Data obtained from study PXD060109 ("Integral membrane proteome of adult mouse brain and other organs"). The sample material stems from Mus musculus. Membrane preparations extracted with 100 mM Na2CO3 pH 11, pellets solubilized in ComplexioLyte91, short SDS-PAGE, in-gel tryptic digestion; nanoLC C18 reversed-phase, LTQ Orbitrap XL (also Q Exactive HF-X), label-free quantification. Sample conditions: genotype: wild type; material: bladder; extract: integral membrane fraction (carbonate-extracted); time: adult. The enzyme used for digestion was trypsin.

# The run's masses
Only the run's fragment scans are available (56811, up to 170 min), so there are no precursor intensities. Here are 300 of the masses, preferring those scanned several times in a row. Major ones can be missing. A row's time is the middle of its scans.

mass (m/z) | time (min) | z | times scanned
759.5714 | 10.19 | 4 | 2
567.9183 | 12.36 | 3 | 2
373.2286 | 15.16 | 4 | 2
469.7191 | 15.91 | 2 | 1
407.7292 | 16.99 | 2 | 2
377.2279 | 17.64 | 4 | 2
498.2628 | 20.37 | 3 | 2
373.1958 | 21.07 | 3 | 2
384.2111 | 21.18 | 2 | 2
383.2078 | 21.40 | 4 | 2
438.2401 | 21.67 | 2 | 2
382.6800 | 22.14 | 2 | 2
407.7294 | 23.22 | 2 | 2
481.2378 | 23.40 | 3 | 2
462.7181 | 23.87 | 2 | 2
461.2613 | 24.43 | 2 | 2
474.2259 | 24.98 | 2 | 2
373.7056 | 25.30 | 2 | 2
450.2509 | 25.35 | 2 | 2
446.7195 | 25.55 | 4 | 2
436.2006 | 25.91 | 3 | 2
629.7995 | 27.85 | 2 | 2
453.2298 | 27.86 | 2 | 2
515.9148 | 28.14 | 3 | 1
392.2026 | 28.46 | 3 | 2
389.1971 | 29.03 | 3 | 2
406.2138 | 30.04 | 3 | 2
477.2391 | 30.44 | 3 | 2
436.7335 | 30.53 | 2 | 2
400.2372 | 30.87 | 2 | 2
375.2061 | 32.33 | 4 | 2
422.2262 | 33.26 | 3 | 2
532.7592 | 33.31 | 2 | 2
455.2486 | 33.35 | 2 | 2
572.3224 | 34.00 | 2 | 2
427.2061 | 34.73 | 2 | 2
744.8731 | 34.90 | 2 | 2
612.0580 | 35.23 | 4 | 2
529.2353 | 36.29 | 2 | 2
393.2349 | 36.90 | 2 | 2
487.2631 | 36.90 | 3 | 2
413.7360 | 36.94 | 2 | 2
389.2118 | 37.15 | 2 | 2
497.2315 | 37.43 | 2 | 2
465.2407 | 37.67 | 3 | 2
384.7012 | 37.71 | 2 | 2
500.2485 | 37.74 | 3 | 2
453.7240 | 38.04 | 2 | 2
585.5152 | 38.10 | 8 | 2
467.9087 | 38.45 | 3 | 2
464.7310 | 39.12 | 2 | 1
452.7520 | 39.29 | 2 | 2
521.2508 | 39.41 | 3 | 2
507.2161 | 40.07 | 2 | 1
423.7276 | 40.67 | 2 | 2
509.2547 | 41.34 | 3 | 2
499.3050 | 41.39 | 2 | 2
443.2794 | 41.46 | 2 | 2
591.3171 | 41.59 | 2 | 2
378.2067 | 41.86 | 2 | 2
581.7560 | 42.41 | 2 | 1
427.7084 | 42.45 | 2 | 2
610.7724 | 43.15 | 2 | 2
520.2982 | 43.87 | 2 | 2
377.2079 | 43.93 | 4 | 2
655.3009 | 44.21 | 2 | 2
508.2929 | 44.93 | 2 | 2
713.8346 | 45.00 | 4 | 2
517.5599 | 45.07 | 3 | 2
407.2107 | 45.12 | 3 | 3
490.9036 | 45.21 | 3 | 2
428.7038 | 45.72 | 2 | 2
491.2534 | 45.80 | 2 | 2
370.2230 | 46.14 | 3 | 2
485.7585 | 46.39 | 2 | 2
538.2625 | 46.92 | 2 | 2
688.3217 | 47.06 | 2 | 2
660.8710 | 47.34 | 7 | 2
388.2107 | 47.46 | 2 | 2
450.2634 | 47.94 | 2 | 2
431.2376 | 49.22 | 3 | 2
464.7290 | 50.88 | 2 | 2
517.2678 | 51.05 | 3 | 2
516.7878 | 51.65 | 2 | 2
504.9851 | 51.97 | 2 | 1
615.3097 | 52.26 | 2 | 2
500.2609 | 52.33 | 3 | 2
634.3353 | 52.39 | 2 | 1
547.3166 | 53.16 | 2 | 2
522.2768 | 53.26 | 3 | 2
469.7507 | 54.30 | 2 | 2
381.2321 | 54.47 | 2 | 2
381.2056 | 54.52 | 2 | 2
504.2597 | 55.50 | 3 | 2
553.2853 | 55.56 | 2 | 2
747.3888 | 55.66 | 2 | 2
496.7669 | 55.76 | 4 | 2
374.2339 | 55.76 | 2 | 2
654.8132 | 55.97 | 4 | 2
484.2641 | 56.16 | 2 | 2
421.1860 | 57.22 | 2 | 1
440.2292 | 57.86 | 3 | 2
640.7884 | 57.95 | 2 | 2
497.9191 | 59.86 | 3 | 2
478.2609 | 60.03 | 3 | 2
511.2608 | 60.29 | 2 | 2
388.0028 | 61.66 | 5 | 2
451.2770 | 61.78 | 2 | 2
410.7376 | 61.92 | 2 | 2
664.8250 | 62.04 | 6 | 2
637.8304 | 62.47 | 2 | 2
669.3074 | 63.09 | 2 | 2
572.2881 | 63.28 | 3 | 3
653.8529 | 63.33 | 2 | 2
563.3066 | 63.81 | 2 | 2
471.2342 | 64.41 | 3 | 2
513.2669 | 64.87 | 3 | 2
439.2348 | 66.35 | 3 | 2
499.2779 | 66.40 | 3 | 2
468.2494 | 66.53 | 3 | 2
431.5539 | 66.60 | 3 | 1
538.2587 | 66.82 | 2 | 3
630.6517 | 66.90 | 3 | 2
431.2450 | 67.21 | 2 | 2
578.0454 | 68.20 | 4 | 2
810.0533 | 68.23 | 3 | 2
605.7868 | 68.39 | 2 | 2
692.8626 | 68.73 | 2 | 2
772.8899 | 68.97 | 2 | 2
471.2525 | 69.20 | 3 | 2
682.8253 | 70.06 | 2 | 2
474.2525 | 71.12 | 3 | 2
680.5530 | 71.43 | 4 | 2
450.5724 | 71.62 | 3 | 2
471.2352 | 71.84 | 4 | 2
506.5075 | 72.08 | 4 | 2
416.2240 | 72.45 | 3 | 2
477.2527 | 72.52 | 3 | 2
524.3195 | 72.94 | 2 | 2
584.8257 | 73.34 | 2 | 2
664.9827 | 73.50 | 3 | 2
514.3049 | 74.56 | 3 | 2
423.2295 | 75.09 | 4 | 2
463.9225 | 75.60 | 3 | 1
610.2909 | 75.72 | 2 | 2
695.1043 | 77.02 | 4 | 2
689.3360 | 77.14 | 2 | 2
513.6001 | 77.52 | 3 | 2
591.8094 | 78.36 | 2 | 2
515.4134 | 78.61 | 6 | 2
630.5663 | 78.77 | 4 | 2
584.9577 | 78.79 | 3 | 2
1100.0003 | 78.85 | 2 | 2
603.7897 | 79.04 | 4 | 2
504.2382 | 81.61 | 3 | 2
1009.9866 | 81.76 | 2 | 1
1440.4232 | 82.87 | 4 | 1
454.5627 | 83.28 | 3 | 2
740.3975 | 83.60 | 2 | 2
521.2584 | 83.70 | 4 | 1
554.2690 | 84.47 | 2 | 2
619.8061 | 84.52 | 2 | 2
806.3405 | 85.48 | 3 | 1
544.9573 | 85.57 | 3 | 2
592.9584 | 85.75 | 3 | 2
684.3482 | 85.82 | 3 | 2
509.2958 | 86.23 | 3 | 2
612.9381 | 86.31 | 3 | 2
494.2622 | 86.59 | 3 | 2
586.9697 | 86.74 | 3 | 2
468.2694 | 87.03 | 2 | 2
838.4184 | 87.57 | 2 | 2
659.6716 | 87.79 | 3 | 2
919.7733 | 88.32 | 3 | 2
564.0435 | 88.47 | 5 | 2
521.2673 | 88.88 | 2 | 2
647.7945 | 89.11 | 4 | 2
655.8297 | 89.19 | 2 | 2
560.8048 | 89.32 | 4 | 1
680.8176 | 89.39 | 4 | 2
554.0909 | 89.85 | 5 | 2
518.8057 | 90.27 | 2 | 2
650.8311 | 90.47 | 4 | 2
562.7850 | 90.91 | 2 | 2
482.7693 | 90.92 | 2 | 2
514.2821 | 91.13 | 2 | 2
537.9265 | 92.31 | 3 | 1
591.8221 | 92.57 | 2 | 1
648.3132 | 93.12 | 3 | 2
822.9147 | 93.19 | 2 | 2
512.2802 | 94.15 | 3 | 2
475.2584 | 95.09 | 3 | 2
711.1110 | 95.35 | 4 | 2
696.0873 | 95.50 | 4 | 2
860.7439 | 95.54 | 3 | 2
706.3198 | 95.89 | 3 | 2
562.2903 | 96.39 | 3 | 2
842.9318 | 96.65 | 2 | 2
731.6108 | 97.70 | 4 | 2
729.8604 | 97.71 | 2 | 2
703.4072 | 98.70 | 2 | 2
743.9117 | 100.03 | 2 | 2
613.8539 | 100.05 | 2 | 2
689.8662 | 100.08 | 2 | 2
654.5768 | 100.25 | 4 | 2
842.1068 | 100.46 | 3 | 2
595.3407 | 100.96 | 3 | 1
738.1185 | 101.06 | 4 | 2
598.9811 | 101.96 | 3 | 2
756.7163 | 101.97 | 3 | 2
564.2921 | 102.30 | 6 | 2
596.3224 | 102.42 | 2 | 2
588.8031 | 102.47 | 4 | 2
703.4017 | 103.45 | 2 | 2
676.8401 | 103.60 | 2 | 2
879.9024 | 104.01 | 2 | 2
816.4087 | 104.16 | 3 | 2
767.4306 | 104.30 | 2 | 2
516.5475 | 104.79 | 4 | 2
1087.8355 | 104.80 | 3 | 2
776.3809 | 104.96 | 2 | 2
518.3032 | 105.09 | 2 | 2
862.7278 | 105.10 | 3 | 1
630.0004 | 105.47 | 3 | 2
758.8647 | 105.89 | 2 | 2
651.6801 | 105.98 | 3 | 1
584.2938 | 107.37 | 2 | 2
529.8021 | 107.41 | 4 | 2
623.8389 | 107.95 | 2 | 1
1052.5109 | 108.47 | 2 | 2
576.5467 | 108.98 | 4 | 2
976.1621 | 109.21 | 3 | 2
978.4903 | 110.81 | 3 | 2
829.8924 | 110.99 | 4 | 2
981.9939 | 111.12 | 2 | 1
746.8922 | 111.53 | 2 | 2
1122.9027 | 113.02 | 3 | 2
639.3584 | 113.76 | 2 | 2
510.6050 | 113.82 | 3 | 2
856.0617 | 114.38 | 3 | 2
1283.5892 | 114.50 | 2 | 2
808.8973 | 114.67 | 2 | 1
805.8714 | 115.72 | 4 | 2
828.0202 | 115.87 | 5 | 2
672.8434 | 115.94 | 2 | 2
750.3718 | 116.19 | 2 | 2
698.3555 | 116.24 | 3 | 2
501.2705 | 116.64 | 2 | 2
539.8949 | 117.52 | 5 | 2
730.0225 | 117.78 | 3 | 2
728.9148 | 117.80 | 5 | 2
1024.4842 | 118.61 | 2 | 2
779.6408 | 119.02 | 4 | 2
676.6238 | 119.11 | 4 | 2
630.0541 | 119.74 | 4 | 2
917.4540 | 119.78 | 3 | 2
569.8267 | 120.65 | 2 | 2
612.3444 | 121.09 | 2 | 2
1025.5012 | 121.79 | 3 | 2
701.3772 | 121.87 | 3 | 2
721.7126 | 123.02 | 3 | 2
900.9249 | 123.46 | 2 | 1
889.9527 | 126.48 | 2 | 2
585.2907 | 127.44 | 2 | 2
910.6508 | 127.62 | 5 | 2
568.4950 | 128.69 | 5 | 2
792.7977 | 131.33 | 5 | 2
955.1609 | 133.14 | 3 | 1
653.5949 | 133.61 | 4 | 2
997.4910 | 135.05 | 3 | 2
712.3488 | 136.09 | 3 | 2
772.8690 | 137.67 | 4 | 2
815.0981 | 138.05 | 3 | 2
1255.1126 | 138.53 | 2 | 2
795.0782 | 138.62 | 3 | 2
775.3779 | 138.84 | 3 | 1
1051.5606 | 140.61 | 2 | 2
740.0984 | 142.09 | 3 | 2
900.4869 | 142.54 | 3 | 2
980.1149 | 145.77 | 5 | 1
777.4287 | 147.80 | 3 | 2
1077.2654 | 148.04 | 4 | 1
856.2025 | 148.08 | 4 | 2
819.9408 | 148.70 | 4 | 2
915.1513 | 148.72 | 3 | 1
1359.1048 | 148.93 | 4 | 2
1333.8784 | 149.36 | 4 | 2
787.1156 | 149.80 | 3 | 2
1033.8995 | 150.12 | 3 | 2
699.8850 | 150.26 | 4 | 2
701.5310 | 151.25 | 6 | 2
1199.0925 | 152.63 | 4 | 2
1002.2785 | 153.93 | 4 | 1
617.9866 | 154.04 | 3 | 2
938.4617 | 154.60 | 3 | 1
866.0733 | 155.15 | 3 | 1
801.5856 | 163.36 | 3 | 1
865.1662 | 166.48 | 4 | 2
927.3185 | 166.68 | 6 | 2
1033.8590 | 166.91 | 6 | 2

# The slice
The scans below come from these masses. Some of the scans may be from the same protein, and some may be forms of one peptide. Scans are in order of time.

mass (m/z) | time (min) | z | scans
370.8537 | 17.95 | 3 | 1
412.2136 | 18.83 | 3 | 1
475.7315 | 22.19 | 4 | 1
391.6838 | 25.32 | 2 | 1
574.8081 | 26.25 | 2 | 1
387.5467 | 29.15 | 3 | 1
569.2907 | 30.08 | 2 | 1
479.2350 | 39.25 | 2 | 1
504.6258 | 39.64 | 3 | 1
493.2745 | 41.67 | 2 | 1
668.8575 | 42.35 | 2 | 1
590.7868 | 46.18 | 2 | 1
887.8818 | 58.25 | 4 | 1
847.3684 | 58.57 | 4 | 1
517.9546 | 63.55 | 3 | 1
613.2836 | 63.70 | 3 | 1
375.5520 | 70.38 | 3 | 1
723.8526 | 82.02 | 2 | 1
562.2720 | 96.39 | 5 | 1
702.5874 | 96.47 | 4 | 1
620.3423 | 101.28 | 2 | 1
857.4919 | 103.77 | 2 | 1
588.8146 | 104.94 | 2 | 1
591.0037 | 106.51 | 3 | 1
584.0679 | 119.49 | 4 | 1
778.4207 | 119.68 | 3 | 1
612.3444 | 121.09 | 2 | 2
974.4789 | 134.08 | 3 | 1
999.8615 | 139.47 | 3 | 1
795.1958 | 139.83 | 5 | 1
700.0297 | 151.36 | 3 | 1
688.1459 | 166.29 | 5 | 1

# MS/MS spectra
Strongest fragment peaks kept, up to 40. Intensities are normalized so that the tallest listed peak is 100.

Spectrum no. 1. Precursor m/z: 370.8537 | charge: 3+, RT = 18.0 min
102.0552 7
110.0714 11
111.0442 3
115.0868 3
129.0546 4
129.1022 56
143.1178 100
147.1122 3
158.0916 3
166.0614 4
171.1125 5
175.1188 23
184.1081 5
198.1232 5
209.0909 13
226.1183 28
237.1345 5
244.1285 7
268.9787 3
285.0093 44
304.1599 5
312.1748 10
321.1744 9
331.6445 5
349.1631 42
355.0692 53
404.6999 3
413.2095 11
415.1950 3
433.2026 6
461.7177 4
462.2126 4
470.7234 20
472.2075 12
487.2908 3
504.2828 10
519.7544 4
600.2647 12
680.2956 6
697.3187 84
Interpreted peaks: 110.0714 is imm H; 143.1178 is a(2); 158.0916 is y(1)-NH3; 171.1125 is b(2); 175.1188 is y(1); 198.1232 is PQ-CO internal; 226.1183 is PQ internal; 244.1285 is DK internal; 312.1748 is y(2); 349.1631 is y(5)(2+); 404.6999 is y(6)-NH3(2+); 413.2095 is y(6)(2+); 461.7177 is y(7)-H2O(2+); 462.2126 is y(7)-NH3(2+); 470.7234 is y(7)(2+); 472.2075 is y(3); 600.2647 is y(4); 680.2956 is y(5)-NH3; 697.3187 is y(5)
Peptide: GIDKPQC[Carbamidomethyl]HR - 99%
From: Laminin subunit beta-2 (Lamb2, Q61292)

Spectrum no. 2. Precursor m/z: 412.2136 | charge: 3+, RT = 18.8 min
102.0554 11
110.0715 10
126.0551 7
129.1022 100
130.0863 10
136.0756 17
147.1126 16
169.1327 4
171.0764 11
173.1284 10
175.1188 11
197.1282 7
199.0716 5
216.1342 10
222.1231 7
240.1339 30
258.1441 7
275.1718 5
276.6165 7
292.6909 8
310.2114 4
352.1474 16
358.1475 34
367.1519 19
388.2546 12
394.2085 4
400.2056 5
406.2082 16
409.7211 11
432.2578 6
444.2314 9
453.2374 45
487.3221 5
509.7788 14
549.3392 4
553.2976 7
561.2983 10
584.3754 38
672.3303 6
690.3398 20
Interpreted peaks: 102.0554 is a(1); 129.1022 is y(1)-H2O; 130.0863 is y(1)-NH3; 147.1126 is y(1); 199.0716 is b(2)-H2O; 406.2082 is parent-H2O(3+); 409.7211 is y(6)(2+); 432.2578 is y(3); 444.2314 is y(7)-H2O(2+); 453.2374 is y(7)(2+); 509.7788 is y(8)(2+); 553.2976 is y(9)(2+); 561.2983 is y(4); 672.3303 is y(5)-H2O; 690.3398 is y(5)
Peptide: ESLSKEEERK - 99%
From: Iron-sulfur clusters transporter ABCB7, mitochondrial (Abcb7, Q61102)

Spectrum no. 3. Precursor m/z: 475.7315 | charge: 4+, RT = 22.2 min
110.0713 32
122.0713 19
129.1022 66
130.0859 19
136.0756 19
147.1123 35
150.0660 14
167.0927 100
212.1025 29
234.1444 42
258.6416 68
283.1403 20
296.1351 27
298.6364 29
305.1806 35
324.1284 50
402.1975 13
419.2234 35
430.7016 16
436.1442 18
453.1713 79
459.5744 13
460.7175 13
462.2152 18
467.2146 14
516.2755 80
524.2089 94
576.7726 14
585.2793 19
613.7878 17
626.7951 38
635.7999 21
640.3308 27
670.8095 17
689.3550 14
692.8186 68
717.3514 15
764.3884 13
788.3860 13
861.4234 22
Interpreted peaks: no assignments
Peptide: no reliable match

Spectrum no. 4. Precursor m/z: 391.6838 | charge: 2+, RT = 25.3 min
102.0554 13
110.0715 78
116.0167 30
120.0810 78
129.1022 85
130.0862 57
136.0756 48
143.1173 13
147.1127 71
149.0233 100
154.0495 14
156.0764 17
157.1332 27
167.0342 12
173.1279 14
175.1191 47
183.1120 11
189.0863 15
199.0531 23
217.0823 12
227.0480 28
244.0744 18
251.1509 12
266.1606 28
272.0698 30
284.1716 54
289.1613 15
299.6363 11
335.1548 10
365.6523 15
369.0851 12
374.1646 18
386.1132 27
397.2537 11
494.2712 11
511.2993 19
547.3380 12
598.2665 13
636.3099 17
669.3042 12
Interpreted peaks: 110.0715 is imm H; 129.1022 is y(1)-H2O; 130.0862 is y(1)-NH3; 147.1127 is y(1); 244.0744 is a(2); 266.1606 is y(2)-H2O; 272.0698 is b(2); 284.1716 is y(2); 369.0851 is b(4)-NH3; 386.1132 is b(4); 397.2537 is y(3); 494.2712 is y(5)-NH3; 511.2993 is y(5)
Peptide: [Gln->pyro-Glu]-QC[Carbamidomethyl]GGIHK - 99%
From: Unknown protein (unknown, Q62488)

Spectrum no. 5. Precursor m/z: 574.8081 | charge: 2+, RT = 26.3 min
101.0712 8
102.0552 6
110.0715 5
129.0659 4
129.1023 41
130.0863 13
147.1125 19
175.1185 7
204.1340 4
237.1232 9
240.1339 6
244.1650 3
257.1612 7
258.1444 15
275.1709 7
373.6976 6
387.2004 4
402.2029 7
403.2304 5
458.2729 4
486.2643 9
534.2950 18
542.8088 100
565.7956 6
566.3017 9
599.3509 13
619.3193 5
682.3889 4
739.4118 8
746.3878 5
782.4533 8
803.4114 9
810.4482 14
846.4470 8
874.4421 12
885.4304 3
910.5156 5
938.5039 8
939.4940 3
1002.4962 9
Interpreted peaks: 101.0712 is imm Q; 102.0552 is imm E; 129.1023 is y(1)-H2O; 130.0863 is y(1)-NH3; 147.1125 is y(1); 257.1612 is y(2)-H2O; 258.1444 is y(2)-NH3; 275.1709 is y(2); 373.6976 is b(6)(2+); 387.2004 is b(3); 402.2029 is b(7)(2+); 403.2304 is y(4); 458.2729 is a(4); 486.2643 is b(4); 542.8088 is parent-CH4SO(2+); 565.7956 is parent-H2O(2+); 566.3017 is parent-NH3(2+); 599.3509 is b(5); 682.3889 is b(6)-CH4SO; 739.4118 is b(7)-CH4SO; 746.3878 is b(6); 803.4114 is b(7); 810.4482 is b(8)-CH4SO; 846.4470 is a(8); 874.4421 is b(8); 938.5039 is b(9)-CH4SO; 1002.4962 is b(9)
Peptide: RTEVLM[Oxidation]GAQK - 99%
From: Laminin subunit beta-2 (Lamb2, Q61292)

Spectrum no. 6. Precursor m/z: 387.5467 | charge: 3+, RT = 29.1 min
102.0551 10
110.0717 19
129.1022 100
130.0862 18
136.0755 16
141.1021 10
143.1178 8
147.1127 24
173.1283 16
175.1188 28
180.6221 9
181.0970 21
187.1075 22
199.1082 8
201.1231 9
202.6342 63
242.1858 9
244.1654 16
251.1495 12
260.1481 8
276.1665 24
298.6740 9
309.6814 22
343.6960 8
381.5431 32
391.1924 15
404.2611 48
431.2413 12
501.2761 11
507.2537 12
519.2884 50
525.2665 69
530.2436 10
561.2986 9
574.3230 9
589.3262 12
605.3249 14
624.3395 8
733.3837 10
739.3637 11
Interpreted peaks: 102.0551 is a(1); 129.1022 is y(1)-H2O; 130.0862 is y(1)-NH3; 147.1127 is y(1); 202.6342 is y(3)(2+); 242.1858 is LK internal; 260.1481 is y(4)(2+); 309.6814 is y(5)(2+); 381.5431 is parent-H2O(3+); 404.2611 is y(3); 431.2413 is y(7)(2+); 501.2761 is y(4)-H2O; 519.2884 is y(4); 525.2665 is b(5)-H2O; 624.3395 is b(6)-H2O; 733.3837 is y(6); 739.3637 is b(7)-H2O
Peptide: EGLKDVDTRK - 99%
From: Iron-sulfur clusters transporter ABCB7, mitochondrial (Abcb7, Q61102)

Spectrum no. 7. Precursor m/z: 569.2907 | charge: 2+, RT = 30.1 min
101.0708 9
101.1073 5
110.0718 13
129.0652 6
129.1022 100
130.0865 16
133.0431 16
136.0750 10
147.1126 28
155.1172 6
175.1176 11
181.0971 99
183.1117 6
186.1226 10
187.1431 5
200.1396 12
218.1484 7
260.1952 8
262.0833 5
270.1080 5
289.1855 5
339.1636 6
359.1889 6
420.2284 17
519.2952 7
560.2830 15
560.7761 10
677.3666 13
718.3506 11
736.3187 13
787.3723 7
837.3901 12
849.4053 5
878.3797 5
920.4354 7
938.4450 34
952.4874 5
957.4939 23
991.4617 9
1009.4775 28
Interpreted peaks: 101.1073 is a(1); 129.1022 is y(1)-H2O; 130.0865 is y(1)-NH3; 133.0431 is imm C(cam); 147.1126 is y(1); 183.1117 is b(2)-NH3; 200.1396 is b(2); 260.1952 is y(2); 420.2284 is y(3); 519.2952 is y(4); 560.2830 is parent-H2O(2+); 560.7761 is parent-NH3(2+); 677.3666 is y(6); 718.3506 is b(7); 837.3901 is y(7); 878.3797 is b(8); 920.4354 is y(8)-H2O; 938.4450 is y(8); 991.4617 is b(9); 1009.4775 is y(9)
Peptide: KATC[Carbamidomethyl]GTVC[Carbamidomethyl]LK - 99%
From: CD151 antigen (Cd151, O35566)

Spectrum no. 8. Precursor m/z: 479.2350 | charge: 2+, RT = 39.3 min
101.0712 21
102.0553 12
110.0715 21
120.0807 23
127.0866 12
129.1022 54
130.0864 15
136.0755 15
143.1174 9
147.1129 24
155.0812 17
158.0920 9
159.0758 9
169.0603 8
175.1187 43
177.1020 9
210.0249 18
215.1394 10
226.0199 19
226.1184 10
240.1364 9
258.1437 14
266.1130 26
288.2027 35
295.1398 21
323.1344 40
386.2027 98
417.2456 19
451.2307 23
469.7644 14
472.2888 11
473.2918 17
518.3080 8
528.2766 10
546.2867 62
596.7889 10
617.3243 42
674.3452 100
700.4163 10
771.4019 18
Interpreted peaks: 102.0553 is a(1); 127.0866 is GP-CO internal; 155.0812 is GP internal; 158.0920 is y(1)-NH3; 159.0758 is a(2); 169.0603 is b(2)-H2O; 175.1187 is y(1); 226.1184 is PGA internal; 266.1130 is b(3)-H2O; 288.2027 is y(2); 323.1344 is b(4)-H2O; 386.2027 is y(7)(2+); 417.2456 is y(3); 528.2766 is y(4)-H2O; 546.2867 is y(4); 617.3243 is y(5); 674.3452 is y(6); 771.4019 is y(7)
Peptide: EGPGAEELR - 99%
From: Estradiol 17-beta-dehydrogenase 2 (Hsd17b2, P51658)

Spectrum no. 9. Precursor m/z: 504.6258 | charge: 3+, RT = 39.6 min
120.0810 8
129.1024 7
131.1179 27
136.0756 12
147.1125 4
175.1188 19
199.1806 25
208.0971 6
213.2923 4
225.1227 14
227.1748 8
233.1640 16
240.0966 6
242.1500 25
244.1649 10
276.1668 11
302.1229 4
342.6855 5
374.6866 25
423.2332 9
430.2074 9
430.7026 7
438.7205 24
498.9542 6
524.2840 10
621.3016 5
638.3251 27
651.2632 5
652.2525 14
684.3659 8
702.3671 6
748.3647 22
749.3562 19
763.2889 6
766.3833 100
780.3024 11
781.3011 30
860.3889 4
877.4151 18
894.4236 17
Interpreted peaks: no assignments
Peptide: unknown

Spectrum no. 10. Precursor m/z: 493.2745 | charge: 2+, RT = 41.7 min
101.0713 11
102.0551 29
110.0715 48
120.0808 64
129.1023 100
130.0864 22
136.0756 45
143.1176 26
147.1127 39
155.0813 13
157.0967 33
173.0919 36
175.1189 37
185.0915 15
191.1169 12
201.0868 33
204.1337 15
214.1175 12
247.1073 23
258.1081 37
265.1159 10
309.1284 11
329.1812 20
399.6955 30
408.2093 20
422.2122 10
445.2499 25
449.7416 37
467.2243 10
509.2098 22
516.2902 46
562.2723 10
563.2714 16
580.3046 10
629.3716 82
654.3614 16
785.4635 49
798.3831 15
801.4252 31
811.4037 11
Interpreted peaks: 101.0713 is imm Q; 102.0551 is imm E; 173.0919 is a(2); 175.1189 is y(1); 201.0868 is b(2); 258.1081 is b(3); 445.2499 is y(4); 516.2902 is y(5); 629.3716 is y(6); 785.4635 is y(8)
Peptide: AEGVLAAQAR - 99%
From: Laminin subunit beta-2 (Lamb2, Q61292)

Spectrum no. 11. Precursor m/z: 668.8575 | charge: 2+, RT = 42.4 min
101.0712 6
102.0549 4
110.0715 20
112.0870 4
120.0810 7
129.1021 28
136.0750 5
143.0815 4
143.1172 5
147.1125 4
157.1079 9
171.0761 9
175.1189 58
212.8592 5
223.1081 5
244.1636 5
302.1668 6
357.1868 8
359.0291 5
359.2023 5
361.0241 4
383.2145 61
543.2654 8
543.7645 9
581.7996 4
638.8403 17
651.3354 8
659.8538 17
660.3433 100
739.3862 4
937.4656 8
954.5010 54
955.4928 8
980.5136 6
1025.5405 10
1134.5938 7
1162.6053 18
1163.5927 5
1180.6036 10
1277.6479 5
Interpreted peaks: 101.0712 is imm Q; 102.0549 is imm E; 110.0715 is imm H; 112.0870 is imm R-NH3; 157.1079 is y(1)-H2O; 175.1189 is y(1); 357.1868 is b(3); 383.2145 is y(3); 581.7996 is b(10)(2+); 659.8538 is parent-H2O(2+); 660.3433 is parent-NH3(2+); 739.3862 is y(6); 937.4656 is b(8)-NH3; 954.5010 is b(8); 980.5136 is y(8); 1025.5405 is b(9); 1134.5938 is a(10); 1162.6053 is b(10); 1163.5927 is y(10)-NH3; 1180.6036 is y(10)
Peptide: RAEQLLQDAHR - 99%
From: Laminin subunit beta-2 (Lamb2, Q61292)

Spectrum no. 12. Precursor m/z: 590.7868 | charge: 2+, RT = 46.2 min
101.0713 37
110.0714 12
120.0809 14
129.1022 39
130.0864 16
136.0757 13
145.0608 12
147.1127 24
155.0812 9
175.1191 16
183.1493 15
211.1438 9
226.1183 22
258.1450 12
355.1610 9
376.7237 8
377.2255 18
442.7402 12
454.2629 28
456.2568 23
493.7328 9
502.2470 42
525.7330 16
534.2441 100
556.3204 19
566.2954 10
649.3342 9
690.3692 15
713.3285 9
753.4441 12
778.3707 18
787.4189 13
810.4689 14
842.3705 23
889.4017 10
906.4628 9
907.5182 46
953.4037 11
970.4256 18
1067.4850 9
Interpreted peaks: 101.0713 is imm Q; 120.0809 is imm F; 129.1022 is y(1)-H2O; 130.0864 is y(1)-NH3; 147.1127 is y(1); 183.1493 is a(2); 211.1438 is b(2); 258.1450 is y(2)-NH3; 355.1610 is PQE internal; 502.2470 is y(9)-CH4SO(2+); 525.7330 is y(9)-NH3(2+); 534.2441 is y(9)(2+); 566.2954 is y(5); 649.3342 is y(6)-CH4SO; 713.3285 is y(6); 778.3707 is y(7)-CH4SO; 842.3705 is y(7); 953.4037 is y(8)-NH3; 970.4256 is y(8); 1067.4850 is y(9)
Peptide: LPQEM[Oxidation]SGFQK - 99%
From: Complement component receptor 1-like protein (Cr1l, Q64735)

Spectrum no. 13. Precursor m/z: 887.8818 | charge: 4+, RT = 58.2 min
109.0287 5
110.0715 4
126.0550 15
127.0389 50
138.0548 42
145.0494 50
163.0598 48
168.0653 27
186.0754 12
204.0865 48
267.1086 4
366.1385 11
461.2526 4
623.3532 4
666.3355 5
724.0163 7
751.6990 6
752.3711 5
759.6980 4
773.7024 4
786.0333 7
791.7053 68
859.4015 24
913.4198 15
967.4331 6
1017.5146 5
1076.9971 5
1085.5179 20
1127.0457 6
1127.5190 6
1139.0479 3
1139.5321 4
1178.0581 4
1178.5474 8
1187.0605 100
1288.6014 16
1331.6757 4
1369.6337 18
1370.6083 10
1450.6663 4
Interpreted peaks: 110.0715 is imm H; 138.0548 is HexNAc fragment oxonium; 168.0653 is HexNAc-2H2O oxonium; 186.0754 is HexNAc-H2O oxonium; 204.0865 is HexNAc oxonium; 267.1086 is b(2); 366.1385 is HexHexNAc oxonium; 623.3532 is y(5); 666.3355 is y(11)(2+); 724.0163 is Y0(3+); 791.7053 is Y1(3+); 859.4015 is Y2(3+); 913.4198 is Y3(3+); 967.4331 is Y4(3+); 1017.5146 is y(8); 1085.5179 is Y0(2+); 1187.0605 is Y1(2+); 1288.6014 is Y2(2+); 1331.6757 is y(11); 1369.6337 is Y3(2+); 1450.6663 is Y4(2+)
Peptide: HEN[Glycan:HexNAc2Hex6]NTKDNSIQHEFSLTR - 90%
From: Thy-1 membrane glycoprotein (Thy1, P01831)

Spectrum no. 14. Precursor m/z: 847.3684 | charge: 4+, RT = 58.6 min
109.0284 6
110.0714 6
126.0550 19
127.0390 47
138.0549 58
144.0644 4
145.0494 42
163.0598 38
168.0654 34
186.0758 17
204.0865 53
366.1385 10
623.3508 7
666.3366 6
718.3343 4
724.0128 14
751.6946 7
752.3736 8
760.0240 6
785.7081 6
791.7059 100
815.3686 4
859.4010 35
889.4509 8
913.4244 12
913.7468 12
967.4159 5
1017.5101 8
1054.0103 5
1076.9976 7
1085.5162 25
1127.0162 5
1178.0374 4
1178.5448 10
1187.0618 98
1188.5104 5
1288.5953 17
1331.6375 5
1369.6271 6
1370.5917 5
Interpreted peaks: 110.0714 is imm H; 138.0549 is HexNAc fragment oxonium; 144.0644 is HexNAc fragment oxonium; 168.0654 is HexNAc-2H2O oxonium; 186.0758 is HexNAc-H2O oxonium; 204.0865 is HexNAc oxonium; 366.1385 is HexHexNAc oxonium; 623.3508 is y(5); 666.3366 is y(11)(2+); 724.0128 is Y0(3+); 791.7059 is Y1(3+); 859.4010 is Y2(3+); 889.4509 is y(7); 913.4244 is Y3(3+); 1017.5101 is y(8); 1085.5162 is Y0(2+); 1187.0618 is Y1(2+); 1288.5953 is Y2(2+); 1369.6271 is Y3(2+)
Peptide: HEN[Glycan:HexNAc2Hex5]NTKDNSIQHEFSLTR - 90%
From: Thy-1 membrane glycoprotein (Thy1, P01831)

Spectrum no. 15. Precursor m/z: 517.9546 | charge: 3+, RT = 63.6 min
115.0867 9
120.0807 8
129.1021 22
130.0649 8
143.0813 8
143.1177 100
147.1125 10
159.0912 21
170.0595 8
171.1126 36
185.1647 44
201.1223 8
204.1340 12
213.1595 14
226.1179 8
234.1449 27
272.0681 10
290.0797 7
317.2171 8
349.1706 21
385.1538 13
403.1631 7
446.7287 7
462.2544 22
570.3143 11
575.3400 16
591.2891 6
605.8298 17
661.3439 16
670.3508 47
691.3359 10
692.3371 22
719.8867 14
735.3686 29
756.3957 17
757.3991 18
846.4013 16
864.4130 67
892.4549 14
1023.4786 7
Interpreted peaks: 129.1021 is y(1)-H2O; 147.1125 is y(1); 185.1647 is a(2); 204.1340 is y(2); 213.1595 is b(2); 317.2171 is y(3); 570.3143 is y(10)(2+); 605.8298 is y(11)(2+); 661.3439 is y(12)-H2O(2+); 670.3508 is y(12)(2+); 719.8867 is y(13)(2+)
Peptide: LVEATEGLRHEIGK - 99%
From: Laminin subunit beta-2 (Lamb2, Q61292)

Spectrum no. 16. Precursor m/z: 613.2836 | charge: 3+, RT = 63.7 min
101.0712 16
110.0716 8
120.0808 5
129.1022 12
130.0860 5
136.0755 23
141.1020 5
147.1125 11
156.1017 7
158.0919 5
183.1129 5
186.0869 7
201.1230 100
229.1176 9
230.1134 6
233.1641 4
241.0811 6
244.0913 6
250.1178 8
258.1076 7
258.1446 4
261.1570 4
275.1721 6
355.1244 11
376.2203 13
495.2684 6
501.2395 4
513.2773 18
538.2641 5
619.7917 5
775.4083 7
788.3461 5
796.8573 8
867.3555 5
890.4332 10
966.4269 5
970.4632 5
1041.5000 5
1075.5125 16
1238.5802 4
Interpreted peaks: 101.0712 is imm Q; 110.0716 is imm H; 129.1022 is y(1)-H2O; 130.0860 is y(1)-NH3; 136.0755 is imm Y; 147.1125 is y(1); 158.0919 is GQ-CO internal; 186.0869 is GQ internal; 201.1230 is a(2); 229.1176 is b(2); 230.1134 is TQ internal; 244.0913 is EN internal; 258.1076 is QE internal; 258.1446 is y(2)-NH3; 275.1721 is y(2); 376.2203 is y(3); 495.2684 is y(4)-H2O; 501.2395 is y(8)-NH3(2+); 513.2773 is y(4); 538.2641 is y(9)(2+); 619.7917 is y(10)(2+); 775.4083 is y(6); 796.8573 is y(13)-NH3(2+); 890.4332 is y(7); 1075.5125 is y(9); 1238.5802 is y(10)
Peptide: DIQENYGQDYVHTQK - 99%
From: Estradiol 17-beta-dehydrogenase 2 (Hsd17b2, P51658)

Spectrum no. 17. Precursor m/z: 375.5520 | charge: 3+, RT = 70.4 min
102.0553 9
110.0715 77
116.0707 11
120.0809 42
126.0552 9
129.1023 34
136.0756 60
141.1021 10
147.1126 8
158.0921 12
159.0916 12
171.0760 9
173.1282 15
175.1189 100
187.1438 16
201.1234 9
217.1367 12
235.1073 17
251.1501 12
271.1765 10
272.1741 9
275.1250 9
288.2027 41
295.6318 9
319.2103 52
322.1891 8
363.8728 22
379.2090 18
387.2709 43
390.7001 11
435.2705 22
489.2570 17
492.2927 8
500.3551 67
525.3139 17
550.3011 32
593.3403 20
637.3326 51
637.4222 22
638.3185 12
Interpreted peaks: no assignments
Peptide: none found

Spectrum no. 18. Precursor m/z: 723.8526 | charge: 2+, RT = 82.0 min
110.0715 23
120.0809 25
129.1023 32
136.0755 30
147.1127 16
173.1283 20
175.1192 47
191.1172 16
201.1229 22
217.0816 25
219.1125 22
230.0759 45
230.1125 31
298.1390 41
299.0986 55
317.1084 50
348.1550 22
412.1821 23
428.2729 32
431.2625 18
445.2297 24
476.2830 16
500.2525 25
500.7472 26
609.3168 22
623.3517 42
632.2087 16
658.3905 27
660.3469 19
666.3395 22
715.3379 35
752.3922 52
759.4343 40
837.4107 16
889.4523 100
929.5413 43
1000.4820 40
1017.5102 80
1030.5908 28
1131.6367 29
Interpreted peaks: 110.0715 is imm H; 120.0809 is imm F; 173.1283 is SI-CO internal; 175.1192 is y(1); 201.1229 is SI internal; 230.0759 is b(2); 299.0986 is b(3)-H2O; 317.1084 is b(3); 348.1550 is b(6)(2+); 412.1821 is b(4)-H2O; 445.2297 is y(7)(2+); 476.2830 is y(4); 500.2525 is y(8)-H2O(2+); 500.7472 is y(8)-NH3(2+); 609.3168 is y(10)(2+); 623.3517 is y(5); 666.3395 is y(11)(2+); 715.3379 is parent-NH3(2+); 752.3922 is y(6); 889.4523 is y(7); 1000.4820 is y(8)-NH3; 1017.5102 is y(8)
Peptide: DNSIQHEFSLTR - 99%
From: Thy-1 membrane glycoprotein (Thy1, P01831)
Further peaks fit a co-eluting peptide: DTVTTGLTGAVNVAK, 2+, precursor 723.89. Ions: 147.1127 is y(1); 217.0816 is b(2); 431.2625 is y(4); 658.3905 is y(7); 759.4343 is y(8); 929.5413 is y(10); 1030.5908 is y(11); 1131.6367 is y(12)

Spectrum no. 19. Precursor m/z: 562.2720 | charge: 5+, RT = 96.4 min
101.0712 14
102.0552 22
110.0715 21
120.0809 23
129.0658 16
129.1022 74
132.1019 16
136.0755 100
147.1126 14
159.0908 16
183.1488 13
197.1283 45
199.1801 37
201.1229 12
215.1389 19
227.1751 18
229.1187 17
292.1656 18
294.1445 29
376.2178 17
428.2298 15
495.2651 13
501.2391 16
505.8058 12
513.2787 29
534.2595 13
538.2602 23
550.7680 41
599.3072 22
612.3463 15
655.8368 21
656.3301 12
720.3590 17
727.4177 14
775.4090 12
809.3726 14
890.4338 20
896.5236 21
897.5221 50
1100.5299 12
Against scan 16, this peptide measures about 969.49 Da heavier. Shared peaks include that scan's y(1), y(3), y(4), y(6), y(7) and y(9)(2+).
Interpreted peaks: 101.0712 is imm Q; 102.0552 is a(1); 110.0715 is imm H; 120.0809 is imm F; 129.1022 is y(1)-H2O; 136.0755 is imm Y; 147.1126 is y(1); 215.1389 is a(2); 376.2178 is y(3); 495.2651 is y(4)-H2O; 501.2391 is y(8)-NH3(2+); 513.2787 is y(4); 534.2595 is b(9)-H2O(2+); 538.2602 is y(9)(2+); 612.3463 is y(5); 775.4090 is y(6); 890.4338 is y(7); 1100.5299 is y(18)(2+)
Peptide: EILDHFSKDIQENYGQDYVHTQK - 90%
From: Estradiol 17-beta-dehydrogenase 2 (Hsd17b2, P51658)

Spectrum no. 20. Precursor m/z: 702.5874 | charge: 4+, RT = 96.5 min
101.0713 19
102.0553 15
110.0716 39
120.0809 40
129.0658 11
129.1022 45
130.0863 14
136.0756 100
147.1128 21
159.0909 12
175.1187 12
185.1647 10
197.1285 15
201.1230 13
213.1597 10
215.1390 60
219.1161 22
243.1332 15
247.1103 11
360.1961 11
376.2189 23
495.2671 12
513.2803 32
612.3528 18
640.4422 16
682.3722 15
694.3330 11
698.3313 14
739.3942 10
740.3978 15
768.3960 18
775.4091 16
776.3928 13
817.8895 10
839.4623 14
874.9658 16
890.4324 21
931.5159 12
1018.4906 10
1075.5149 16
Same neutral mass as scan 19, in a different charge state and at about the same time. Shared peaks include scan 19's y(1), y(3), y(4), y(5), y(6) and y(7).
Interpreted peaks: 101.0713 is imm Q; 102.0553 is a(1); 110.0716 is imm H; 120.0809 is imm F; 129.1022 is y(1)-H2O; 130.0863 is y(1)-NH3; 136.0756 is imm Y; 147.1128 is y(1); 215.1390 is a(2); 243.1332 is b(2); 376.2189 is y(3); 495.2671 is y(4)-H2O; 513.2803 is y(4); 612.3528 is y(5); 698.3313 is parent-NH3(4+); 775.4091 is y(6); 890.4324 is y(7); 1018.4906 is y(8); 1075.5149 is y(9)
Peptide: EILDHFSKDIQENYGQDYVHTQK - 90%
From: Estradiol 17-beta-dehydrogenase 2 (Hsd17b2, P51658)

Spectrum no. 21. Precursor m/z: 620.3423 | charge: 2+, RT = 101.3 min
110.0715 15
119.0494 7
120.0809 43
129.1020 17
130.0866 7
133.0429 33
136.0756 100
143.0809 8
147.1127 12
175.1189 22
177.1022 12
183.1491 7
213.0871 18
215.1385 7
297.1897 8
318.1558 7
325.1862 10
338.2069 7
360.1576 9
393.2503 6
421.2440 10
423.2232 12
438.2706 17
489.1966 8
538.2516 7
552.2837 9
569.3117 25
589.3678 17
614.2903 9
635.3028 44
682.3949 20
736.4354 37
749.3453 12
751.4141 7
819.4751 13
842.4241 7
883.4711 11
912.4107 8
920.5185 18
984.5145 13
Interpreted peaks: 120.0809 is imm F; 143.0809 is b(2); 175.1189 is y(1); 589.3678 is y(5); 736.4354 is y(6); 819.4751 is y(7)-CH4SO; 883.4711 is y(7); 920.5185 is y(8)-CH4SO; 984.5145 is y(8)
Peptide: AALTM[Oxidation]FSTIIR - 99%
From: Estradiol 17-beta-dehydrogenase 2 (Hsd17b2, P51658)

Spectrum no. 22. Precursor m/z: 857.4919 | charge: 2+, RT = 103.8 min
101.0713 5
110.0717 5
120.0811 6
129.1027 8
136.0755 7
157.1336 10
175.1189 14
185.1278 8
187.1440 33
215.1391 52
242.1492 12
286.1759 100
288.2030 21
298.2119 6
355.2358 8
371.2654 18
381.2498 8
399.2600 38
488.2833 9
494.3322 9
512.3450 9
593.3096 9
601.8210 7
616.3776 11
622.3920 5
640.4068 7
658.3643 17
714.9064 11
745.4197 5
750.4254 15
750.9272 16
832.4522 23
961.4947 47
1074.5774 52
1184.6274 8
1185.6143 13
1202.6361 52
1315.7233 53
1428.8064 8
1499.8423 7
Interpreted peaks: 101.0713 is imm Q; 157.1336 is LA-CO internal; 175.1189 is y(1); 185.1278 is LA internal; 187.1440 is a(2); 215.1391 is b(2); 242.1492 is LQ internal; 286.1759 is b(3); 288.2030 is y(2); 298.2119 is LAI internal; 355.2358 is ILQ internal; 371.2654 is a(4); 381.2498 is b(4)-H2O; 399.2600 is b(4); 488.2833 is y(4); 494.3322 is b(5)-H2O; 512.3450 is b(5); 593.3096 is y(10)-NH3(2+); 601.8210 is y(10)(2+); 616.3776 is y(5); 622.3920 is b(6)-H2O; 640.4068 is b(6); 658.3643 is y(11)(2+); 714.9064 is y(12)(2+); 745.4197 is y(6); 750.4254 is y(13)(2+); 750.9272 is y(13)(2+)+i; 832.4522 is y(7); 961.4947 is y(8); 1074.5774 is y(9); 1184.6274 is y(10)-H2O; 1185.6143 is y(10)-NH3; 1202.6361 is y(10); 1315.7233 is y(11); 1428.8064 is y(12); 1499.8423 is y(13)
Peptide: TLAILQIESEKAELR - 99%
From: NADH dehydrogenase [ubiquinone] 1 beta subcomplex subunit 5, mitochondrial (Ndufb5, Q9CQH3)

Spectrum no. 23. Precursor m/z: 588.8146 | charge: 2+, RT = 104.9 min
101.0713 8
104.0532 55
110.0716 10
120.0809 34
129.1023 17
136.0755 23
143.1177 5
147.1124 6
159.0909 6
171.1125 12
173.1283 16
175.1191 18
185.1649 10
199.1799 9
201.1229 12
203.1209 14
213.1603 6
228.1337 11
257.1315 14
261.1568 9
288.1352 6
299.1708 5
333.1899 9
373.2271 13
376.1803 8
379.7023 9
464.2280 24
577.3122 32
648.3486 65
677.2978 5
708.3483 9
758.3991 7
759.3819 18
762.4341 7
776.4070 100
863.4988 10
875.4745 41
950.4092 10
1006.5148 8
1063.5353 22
Interpreted peaks: 101.0713 is imm Q; 104.0532 is imm M; 143.1177 is a(2); 171.1125 is b(2); 175.1191 is y(1); 228.1337 is VQ internal; 288.1352 is GMV internal; 299.1708 is VQA internal; 333.1899 is y(3); 379.7023 is y(7)-H2O(2+); 464.2280 is y(4); 577.3122 is y(5); 648.3486 is y(6); 758.3991 is y(7)-H2O; 759.3819 is y(7)-NH3; 776.4070 is y(7); 875.4745 is y(8); 1006.5148 is y(9); 1063.5353 is y(10)
Peptide: LGMVQAIMSAR - 99%
From: Laminin subunit beta-2 (Lamb2, Q61292)

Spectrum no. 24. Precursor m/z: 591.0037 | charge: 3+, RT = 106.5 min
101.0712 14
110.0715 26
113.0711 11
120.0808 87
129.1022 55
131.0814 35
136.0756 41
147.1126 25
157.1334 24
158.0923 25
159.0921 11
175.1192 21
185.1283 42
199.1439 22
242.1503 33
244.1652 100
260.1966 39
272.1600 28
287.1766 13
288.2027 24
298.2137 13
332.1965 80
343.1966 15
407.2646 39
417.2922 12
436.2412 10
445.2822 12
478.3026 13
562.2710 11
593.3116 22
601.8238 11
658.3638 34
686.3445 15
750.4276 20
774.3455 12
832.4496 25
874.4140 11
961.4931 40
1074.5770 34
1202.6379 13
Interpreted peaks: 101.0712 is imm Q; 131.0814 is a(1); 157.1334 is LA-CO internal; 158.0923 is y(1)-NH3; 175.1192 is y(1); 185.1283 is LA internal; 242.1503 is LQ internal; 244.1652 is a(2); 272.1600 is b(2); 288.2027 is y(2); 298.2137 is LAI internal; 343.1966 is b(3); 593.3116 is y(10)-NH3(2+); 601.8238 is y(10)(2+); 658.3638 is y(11)(2+); 750.4276 is y(13)(2+); 832.4496 is y(7); 961.4931 is y(8); 1074.5770 is y(9); 1202.6379 is y(10)
Peptide: [Carbamidomethyl]-TLAILQIESEKAELR - 40%
From: NADH dehydrogenase [ubiquinone] 1 beta subcomplex subunit 5, mitochondrial (Ndufb5, Q9CQH3), if the peptide is right

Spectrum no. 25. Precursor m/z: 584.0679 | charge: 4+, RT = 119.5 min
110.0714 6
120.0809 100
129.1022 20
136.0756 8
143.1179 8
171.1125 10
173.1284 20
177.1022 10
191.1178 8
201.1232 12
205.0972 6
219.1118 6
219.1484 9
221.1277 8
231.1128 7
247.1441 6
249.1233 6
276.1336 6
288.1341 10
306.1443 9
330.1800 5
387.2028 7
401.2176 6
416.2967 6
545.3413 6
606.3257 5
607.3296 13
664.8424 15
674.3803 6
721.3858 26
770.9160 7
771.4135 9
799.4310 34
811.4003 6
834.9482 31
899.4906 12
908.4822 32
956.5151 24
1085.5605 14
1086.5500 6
Interpreted peaks: 120.0809 is imm F; 129.1022 is y(1)-H2O; 143.1179 is a(2); 171.1125 is b(2); 173.1284 is TV-CO internal; 177.1022 is GF-CO internal; 191.1178 is FA-CO internal; 201.1232 is TV internal; 205.0972 is GF internal; 219.1118 is FA internal; 219.1484 is VF-CO internal; 221.1277 is FT-CO internal; 231.1128 is FT-H2O internal; 247.1441 is VF internal; 249.1233 is FT internal; 276.1336 is FAG internal; 288.1341 is GFT-H2O internal; 306.1443 is GFT internal; 401.2176 is b(4)-H2O; 416.2967 is y(3); 545.3413 is y(4); 607.3296 is y(11)(2+); 664.8424 is y(12)(2+); 674.3803 is y(5); 721.3858 is y(13)(2+); 770.9160 is y(14)(2+); 771.4135 is y(14)(2+)+i; 799.4310 is y(15)(2+); 834.9482 is y(16)(2+); 899.4906 is y(8); 908.4822 is y(17)(2+); 956.5151 is y(9); 1085.5605 is y(10)
Peptide: LGFTVFAGVLDKEGPGAEELRK - 99%
From: Estradiol 17-beta-dehydrogenase 2 (Hsd17b2, P51658)

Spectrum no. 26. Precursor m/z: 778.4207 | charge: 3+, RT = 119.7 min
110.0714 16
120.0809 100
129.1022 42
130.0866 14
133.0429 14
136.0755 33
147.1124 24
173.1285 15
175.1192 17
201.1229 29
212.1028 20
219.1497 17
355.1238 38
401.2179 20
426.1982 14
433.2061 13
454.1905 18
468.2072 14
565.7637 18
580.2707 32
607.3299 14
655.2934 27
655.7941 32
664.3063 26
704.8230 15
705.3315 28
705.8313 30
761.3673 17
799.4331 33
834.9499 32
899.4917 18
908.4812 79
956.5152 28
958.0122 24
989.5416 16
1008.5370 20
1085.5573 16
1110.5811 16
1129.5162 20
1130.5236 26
The same neutral mass as scan 25, at another charge and at about the same time. The peaks in common include that scan's y(8), y(9), y(10), y(11)(2+), y(15)(2+), y(16)(2+) and y(17)(2+).
Interpreted peaks: 120.0809 is imm F; 129.1022 is y(1)-H2O; 130.0866 is y(1)-NH3; 147.1124 is y(1); 173.1285 is TV-CO internal; 201.1229 is TV internal; 212.1028 is GPG internal; 401.2179 is b(4)-H2O; 607.3299 is y(11)(2+); 799.4331 is y(15)(2+); 834.9499 is y(16)(2+); 899.4917 is y(8); 908.4812 is y(17)(2+); 956.5152 is y(9); 958.0122 is y(18)(2+); 1008.5370 is y(19)(2+); 1085.5573 is y(10); 1110.5811 is y(21)(2+)
Peptide: LGFTVFAGVLDKEGPGAEELRK - 99%
From: Estradiol 17-beta-dehydrogenase 2 (Hsd17b2, P51658)

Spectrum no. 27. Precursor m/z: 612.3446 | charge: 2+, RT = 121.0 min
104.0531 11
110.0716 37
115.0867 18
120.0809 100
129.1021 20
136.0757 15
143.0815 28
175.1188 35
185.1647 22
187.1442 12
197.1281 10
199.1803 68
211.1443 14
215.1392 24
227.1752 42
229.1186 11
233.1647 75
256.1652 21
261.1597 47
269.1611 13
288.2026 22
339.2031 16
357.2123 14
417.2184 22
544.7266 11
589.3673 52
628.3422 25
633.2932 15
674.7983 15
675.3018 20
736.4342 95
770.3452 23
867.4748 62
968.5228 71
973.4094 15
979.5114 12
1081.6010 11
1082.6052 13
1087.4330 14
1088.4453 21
Against scan 21, this peptide measures about 16.00 Da lighter. The peaks in common include scan 21's b(2), y(1), y(5) and y(6). Moved by the same mass: scan 21's y(7) to 867.4748, y(8) to 968.5228.
Interpreted peaks: 104.0531 is imm M; 115.0867 is a(2); 120.0809 is imm F; 143.0815 is b(2); 175.1188 is y(1); 187.1442 is LT-CO internal; 197.1281 is LT-H2O internal; 199.1803 is II-CO internal; 215.1392 is LT internal; 227.1752 is II internal; 256.1652 is b(3); 288.2026 is y(2); 339.2031 is b(4)-H2O; 357.2123 is b(4); 417.2184 is ALTM internal; 589.3673 is y(5); 736.4342 is y(6); 867.4748 is y(7); 968.5228 is y(8); 1081.6010 is y(9); 1082.6052 is y(9)+i
Peptide: AALTMFSTIIR - 99%
From: Estradiol 17-beta-dehydrogenase 2 (Hsd17b2, P51658)

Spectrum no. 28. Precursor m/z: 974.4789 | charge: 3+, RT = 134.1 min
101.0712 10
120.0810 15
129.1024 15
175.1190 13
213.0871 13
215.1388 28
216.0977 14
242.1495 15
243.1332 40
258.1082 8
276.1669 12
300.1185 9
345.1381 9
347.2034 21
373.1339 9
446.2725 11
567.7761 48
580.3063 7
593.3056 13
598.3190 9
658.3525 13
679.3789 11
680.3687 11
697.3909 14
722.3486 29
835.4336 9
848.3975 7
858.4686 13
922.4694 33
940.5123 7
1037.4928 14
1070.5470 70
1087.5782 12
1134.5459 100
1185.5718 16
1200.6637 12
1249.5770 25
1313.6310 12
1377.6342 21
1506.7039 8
Interpreted peaks: 101.0712 is imm Q; 120.0810 is imm F; 175.1190 is y(1); 213.0871 is DP internal; 215.1388 is a(2); 216.0977 is SQ internal; 242.1495 is IQ internal; 243.1332 is b(2); 258.1082 is QE internal; 276.1669 is y(2); 300.1185 is PDS internal; 345.1381 is SQE internal; 347.2034 is y(3); 373.1339 is EGAD internal; 446.2725 is y(4); 567.7761 is y(10)(2+); 580.3063 is b(5)-H2O; 593.3056 is y(5); 598.3190 is b(5); 658.3525 is y(6)-CH4SO; 679.3789 is b(6)-H2O; 697.3909 is b(6); 722.3486 is y(6); 835.4336 is y(7); 858.4686 is y(8)-CH4SO; 922.4694 is y(8); 940.5123 is b(8); 1037.4928 is y(9); 1070.5470 is b(9)-NH3; 1087.5782 is b(9); 1134.5459 is y(10); 1185.5718 is y(11)-CH4SO; 1200.6637 is b(10); 1249.5770 is y(11); 1313.6310 is y(13)-CH4SO; 1377.6342 is y(13)
Peptide: ELIQNVKDFLSQEGADPDSIEM[Oxidation]VATR - 99%
From: Laminin subunit beta-2 (Lamb2, Q61292)

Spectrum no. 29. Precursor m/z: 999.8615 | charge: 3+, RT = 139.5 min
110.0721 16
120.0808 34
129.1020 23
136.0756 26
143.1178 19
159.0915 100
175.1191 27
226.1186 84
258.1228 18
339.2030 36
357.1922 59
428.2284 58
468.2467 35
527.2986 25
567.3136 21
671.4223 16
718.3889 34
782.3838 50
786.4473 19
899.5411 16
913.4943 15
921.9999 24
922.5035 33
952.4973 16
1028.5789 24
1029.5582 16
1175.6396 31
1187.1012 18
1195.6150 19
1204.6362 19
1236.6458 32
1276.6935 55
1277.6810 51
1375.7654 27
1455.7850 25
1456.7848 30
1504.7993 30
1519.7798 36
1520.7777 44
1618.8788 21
Interpreted peaks: 110.0721 is imm H; 120.0808 is imm F; 136.0756 is imm Y; 143.1178 is a(2); 159.0915 is imm W; 175.1191 is y(1); 258.1228 is WA internal; 357.1922 is b(3); 428.2284 is b(4); 527.2986 is b(5); 718.3889 is y(6)-CH4SO; 782.3838 is y(6); 1455.7850 is y(13)-CH4SO; 1456.7848 is y(13)-CH4SO+i; 1519.7798 is y(13); 1520.7777 is y(13)+i
Peptide: GLWAVVNNAGVFHLPIDGELIPM[Oxidation]SIYR - 60%
From: Estradiol 17-beta-dehydrogenase 2 (Hsd17b2, P51658), if the peptide is right

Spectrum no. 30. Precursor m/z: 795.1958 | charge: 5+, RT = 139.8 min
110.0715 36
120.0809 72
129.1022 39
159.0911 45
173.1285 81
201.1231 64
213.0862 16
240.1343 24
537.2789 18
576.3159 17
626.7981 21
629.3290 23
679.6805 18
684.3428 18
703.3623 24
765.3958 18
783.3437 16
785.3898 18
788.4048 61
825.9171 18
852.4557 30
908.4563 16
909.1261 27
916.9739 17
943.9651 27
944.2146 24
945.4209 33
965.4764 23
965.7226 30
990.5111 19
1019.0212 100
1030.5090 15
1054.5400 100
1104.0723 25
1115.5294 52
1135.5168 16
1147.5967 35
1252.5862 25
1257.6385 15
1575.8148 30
Interpreted peaks: 110.0715 is imm H; 120.0809 is imm F; 159.0911 is imm W; 173.1285 is a(2); 201.1231 is b(2); 213.0862 is DP internal; 240.1343 is b(3)-H2O; 537.2789 is y(5); 576.3159 is PLHID internal; 626.7981 is y(11)(2+); 679.6805 is y(18)(3+); 684.3428 is y(6); 703.3623 is y(19)(3+); 765.3958 is y(21)(3+); 785.3898 is y(7); 788.4048 is y(14)(2+); 852.4557 is y(15)(2+); 908.4563 is y(16)-NH3(2+); 916.9739 is y(16)(2+); 945.4209 is y(8); 990.5111 is y(17)(2+); 1019.0212 is y(18)(2+); 1030.5090 is y(28)(3+); 1054.5400 is y(19)(2+); 1104.0723 is y(20)(2+); 1115.5294 is y(10); 1147.5967 is y(21)(2+); 1252.5862 is y(11); 1575.8148 is y(14)
Peptide: LSGDWNPLHIDPDFASVAGFEKPILHGLC[Carbamidomethyl]TFGFSAR - 90%
From: Peroxisomal multifunctional enzyme type 2 (Hsd17b4, P51660)

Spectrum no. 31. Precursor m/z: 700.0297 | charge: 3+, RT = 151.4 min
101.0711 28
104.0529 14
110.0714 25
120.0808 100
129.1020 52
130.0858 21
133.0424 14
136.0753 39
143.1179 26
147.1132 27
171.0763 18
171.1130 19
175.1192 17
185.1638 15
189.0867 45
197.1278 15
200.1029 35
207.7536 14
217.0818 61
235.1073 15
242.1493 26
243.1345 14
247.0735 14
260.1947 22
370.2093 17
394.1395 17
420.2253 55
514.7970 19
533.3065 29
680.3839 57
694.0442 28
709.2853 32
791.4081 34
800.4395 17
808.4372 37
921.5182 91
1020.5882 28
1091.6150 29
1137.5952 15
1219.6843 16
Interpreted peaks: 101.0711 is imm Q; 104.0529 is imm M; 120.0808 is imm F; 129.1020 is y(1)-H2O; 130.0858 is y(1)-NH3; 133.0424 is imm C(cam); 143.1179 is VA-CO internal; 147.1132 is y(1); 171.1130 is VA internal; 189.0867 is a(2); 200.1029 is AQ internal; 217.0818 is b(2); 242.1493 is LQ internal; 247.0735 is DM internal; 260.1947 is y(2); 370.2093 is VAQA internal; 394.1395 is DMF internal; 420.2253 is y(3); 533.3065 is y(4); 680.3839 is y(5); 709.2853 is b(6); 791.4081 is y(6)-NH3; 808.4372 is y(6); 921.5182 is y(7); 1020.5882 is y(8); 1091.6150 is y(9); 1219.6843 is y(10)
Peptide: SEVDMFVAQAVLQFLC[Carbamidomethyl]LK - 99%
From: Golgi to ER traffic protein 4 homolog (Get4, Q9D1H7)

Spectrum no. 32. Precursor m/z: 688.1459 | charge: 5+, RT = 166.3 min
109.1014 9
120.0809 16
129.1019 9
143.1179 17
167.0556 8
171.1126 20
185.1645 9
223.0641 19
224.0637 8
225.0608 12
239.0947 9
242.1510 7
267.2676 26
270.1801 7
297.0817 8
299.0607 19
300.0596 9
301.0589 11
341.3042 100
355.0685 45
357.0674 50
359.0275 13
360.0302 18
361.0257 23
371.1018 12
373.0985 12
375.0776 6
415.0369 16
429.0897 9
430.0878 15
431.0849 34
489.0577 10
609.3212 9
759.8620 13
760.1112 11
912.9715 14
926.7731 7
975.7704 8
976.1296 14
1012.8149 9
Interpreted peaks: no assignments
Peptide: no peptide assigned

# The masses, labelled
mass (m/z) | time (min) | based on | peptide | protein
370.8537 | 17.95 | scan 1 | GIDKPQC[Carbamidomethyl]HR | Lamb2
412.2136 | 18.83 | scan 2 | ESLSKEEERK | Abcb7
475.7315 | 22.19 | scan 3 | unassigned | -
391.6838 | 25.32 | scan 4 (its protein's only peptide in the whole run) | [Gln->pyro-Glu]-QC[Carbamidomethyl]GGIHK | unknown (rests on one peptide)
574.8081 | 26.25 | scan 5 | RTEVLM[Oxidation]GAQK | Lamb2
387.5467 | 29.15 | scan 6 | EGLKDVDTRK | Abcb7
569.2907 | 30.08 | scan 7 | KATC[Carbamidomethyl]GTVC[Carbamidomethyl]LK | Cd151
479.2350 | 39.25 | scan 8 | EGPGAEELR | Hsd17b2
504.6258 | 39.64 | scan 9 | unassigned | -
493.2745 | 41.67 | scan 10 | AEGVLAAQAR | Lamb2
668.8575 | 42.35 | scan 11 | RAEQLLQDAHR | Lamb2
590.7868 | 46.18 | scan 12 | LPQEM[Oxidation]SGFQK | Cr1l
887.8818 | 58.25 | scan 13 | HEN[Glycan:HexNAc2Hex6]NTKDNSIQHEFSLTR | Thy1
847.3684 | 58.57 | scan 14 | HEN[Glycan:HexNAc2Hex5]NTKDNSIQHEFSLTR | Thy1
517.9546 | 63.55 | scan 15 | LVEATEGLRHEIGK | Lamb2
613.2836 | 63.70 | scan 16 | DIQENYGQDYVHTQK | Hsd17b2
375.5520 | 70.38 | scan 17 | unassigned | -
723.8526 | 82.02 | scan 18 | DNSIQHEFSLTR | Thy1
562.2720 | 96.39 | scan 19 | EILDHFSKDIQENYGQDYVHTQK | Hsd17b2
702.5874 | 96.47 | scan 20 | EILDHFSKDIQENYGQDYVHTQK | Hsd17b2
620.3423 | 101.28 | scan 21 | AALTM[Oxidation]FSTIIR | Hsd17b2
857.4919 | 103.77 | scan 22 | TLAILQIESEKAELR | Ndufb5
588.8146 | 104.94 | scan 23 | LGMVQAIMSAR | Lamb2
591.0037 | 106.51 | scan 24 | [Carbamidomethyl]-TLAILQIESEKAELR (only a guess) | Ndufb5, if the peptide is right
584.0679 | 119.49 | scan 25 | LGFTVFAGVLDKEGPGAEELRK | Hsd17b2
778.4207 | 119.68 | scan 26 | LGFTVFAGVLDKEGPGAEELRK | Hsd17b2
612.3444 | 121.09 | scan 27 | AALTMFSTIIR | Hsd17b2
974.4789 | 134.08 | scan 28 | ELIQNVKDFLSQEGADPDSIEM[Oxidation]VATR | Lamb2
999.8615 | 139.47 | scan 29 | GLWAVVNNAGVFHLPIDGELIPM[Oxidation]SIYR (uncertain) | Hsd17b2, if the peptide is right
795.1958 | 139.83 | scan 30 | LSGDWNPLHIDPDFASVAGFEKPILHGLC[Carbamidomethyl]TFGFSAR | Hsd17b4
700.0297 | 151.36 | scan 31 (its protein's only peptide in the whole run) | SEVDMFVAQAVLQFLC[Carbamidomethyl]LK | Get4 (rests on one peptide)
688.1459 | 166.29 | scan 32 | unassigned | -

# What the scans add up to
- Scans 1, 5, 10, 11, 15, 23 and 28: 7 peptides of Laminin subunit beta-2 (Lamb2, Q61292). These scans cover residues 1150-1158, 1239-1249, 1259-1272, 1368-1377, 1515-1540, 1583-1593 and 1722-1731 of its 1799 residues.
- Scans 2 and 6: 2 peptides of Iron-sulfur clusters transporter ABCB7, mitochondrial (Abcb7, Q61102). These scans cover residues 110-119 and 725-734 of its 752 residues.
- Scans 8, 16, 19, 20, 21, 25, 26 and 27: 5 peptides of Estradiol 17-beta-dehydrogenase 2 (Hsd17b2, P51658). These scans cover residues 106-127, 238-248 and 283-305 of its 381 residues. Scan 29 may belong here too.
- Scans 13, 14 and 18: 2 peptides of Thy-1 membrane glycoprotein (Thy1, P01831). These scans cover residues 40-57 of its 162 residues.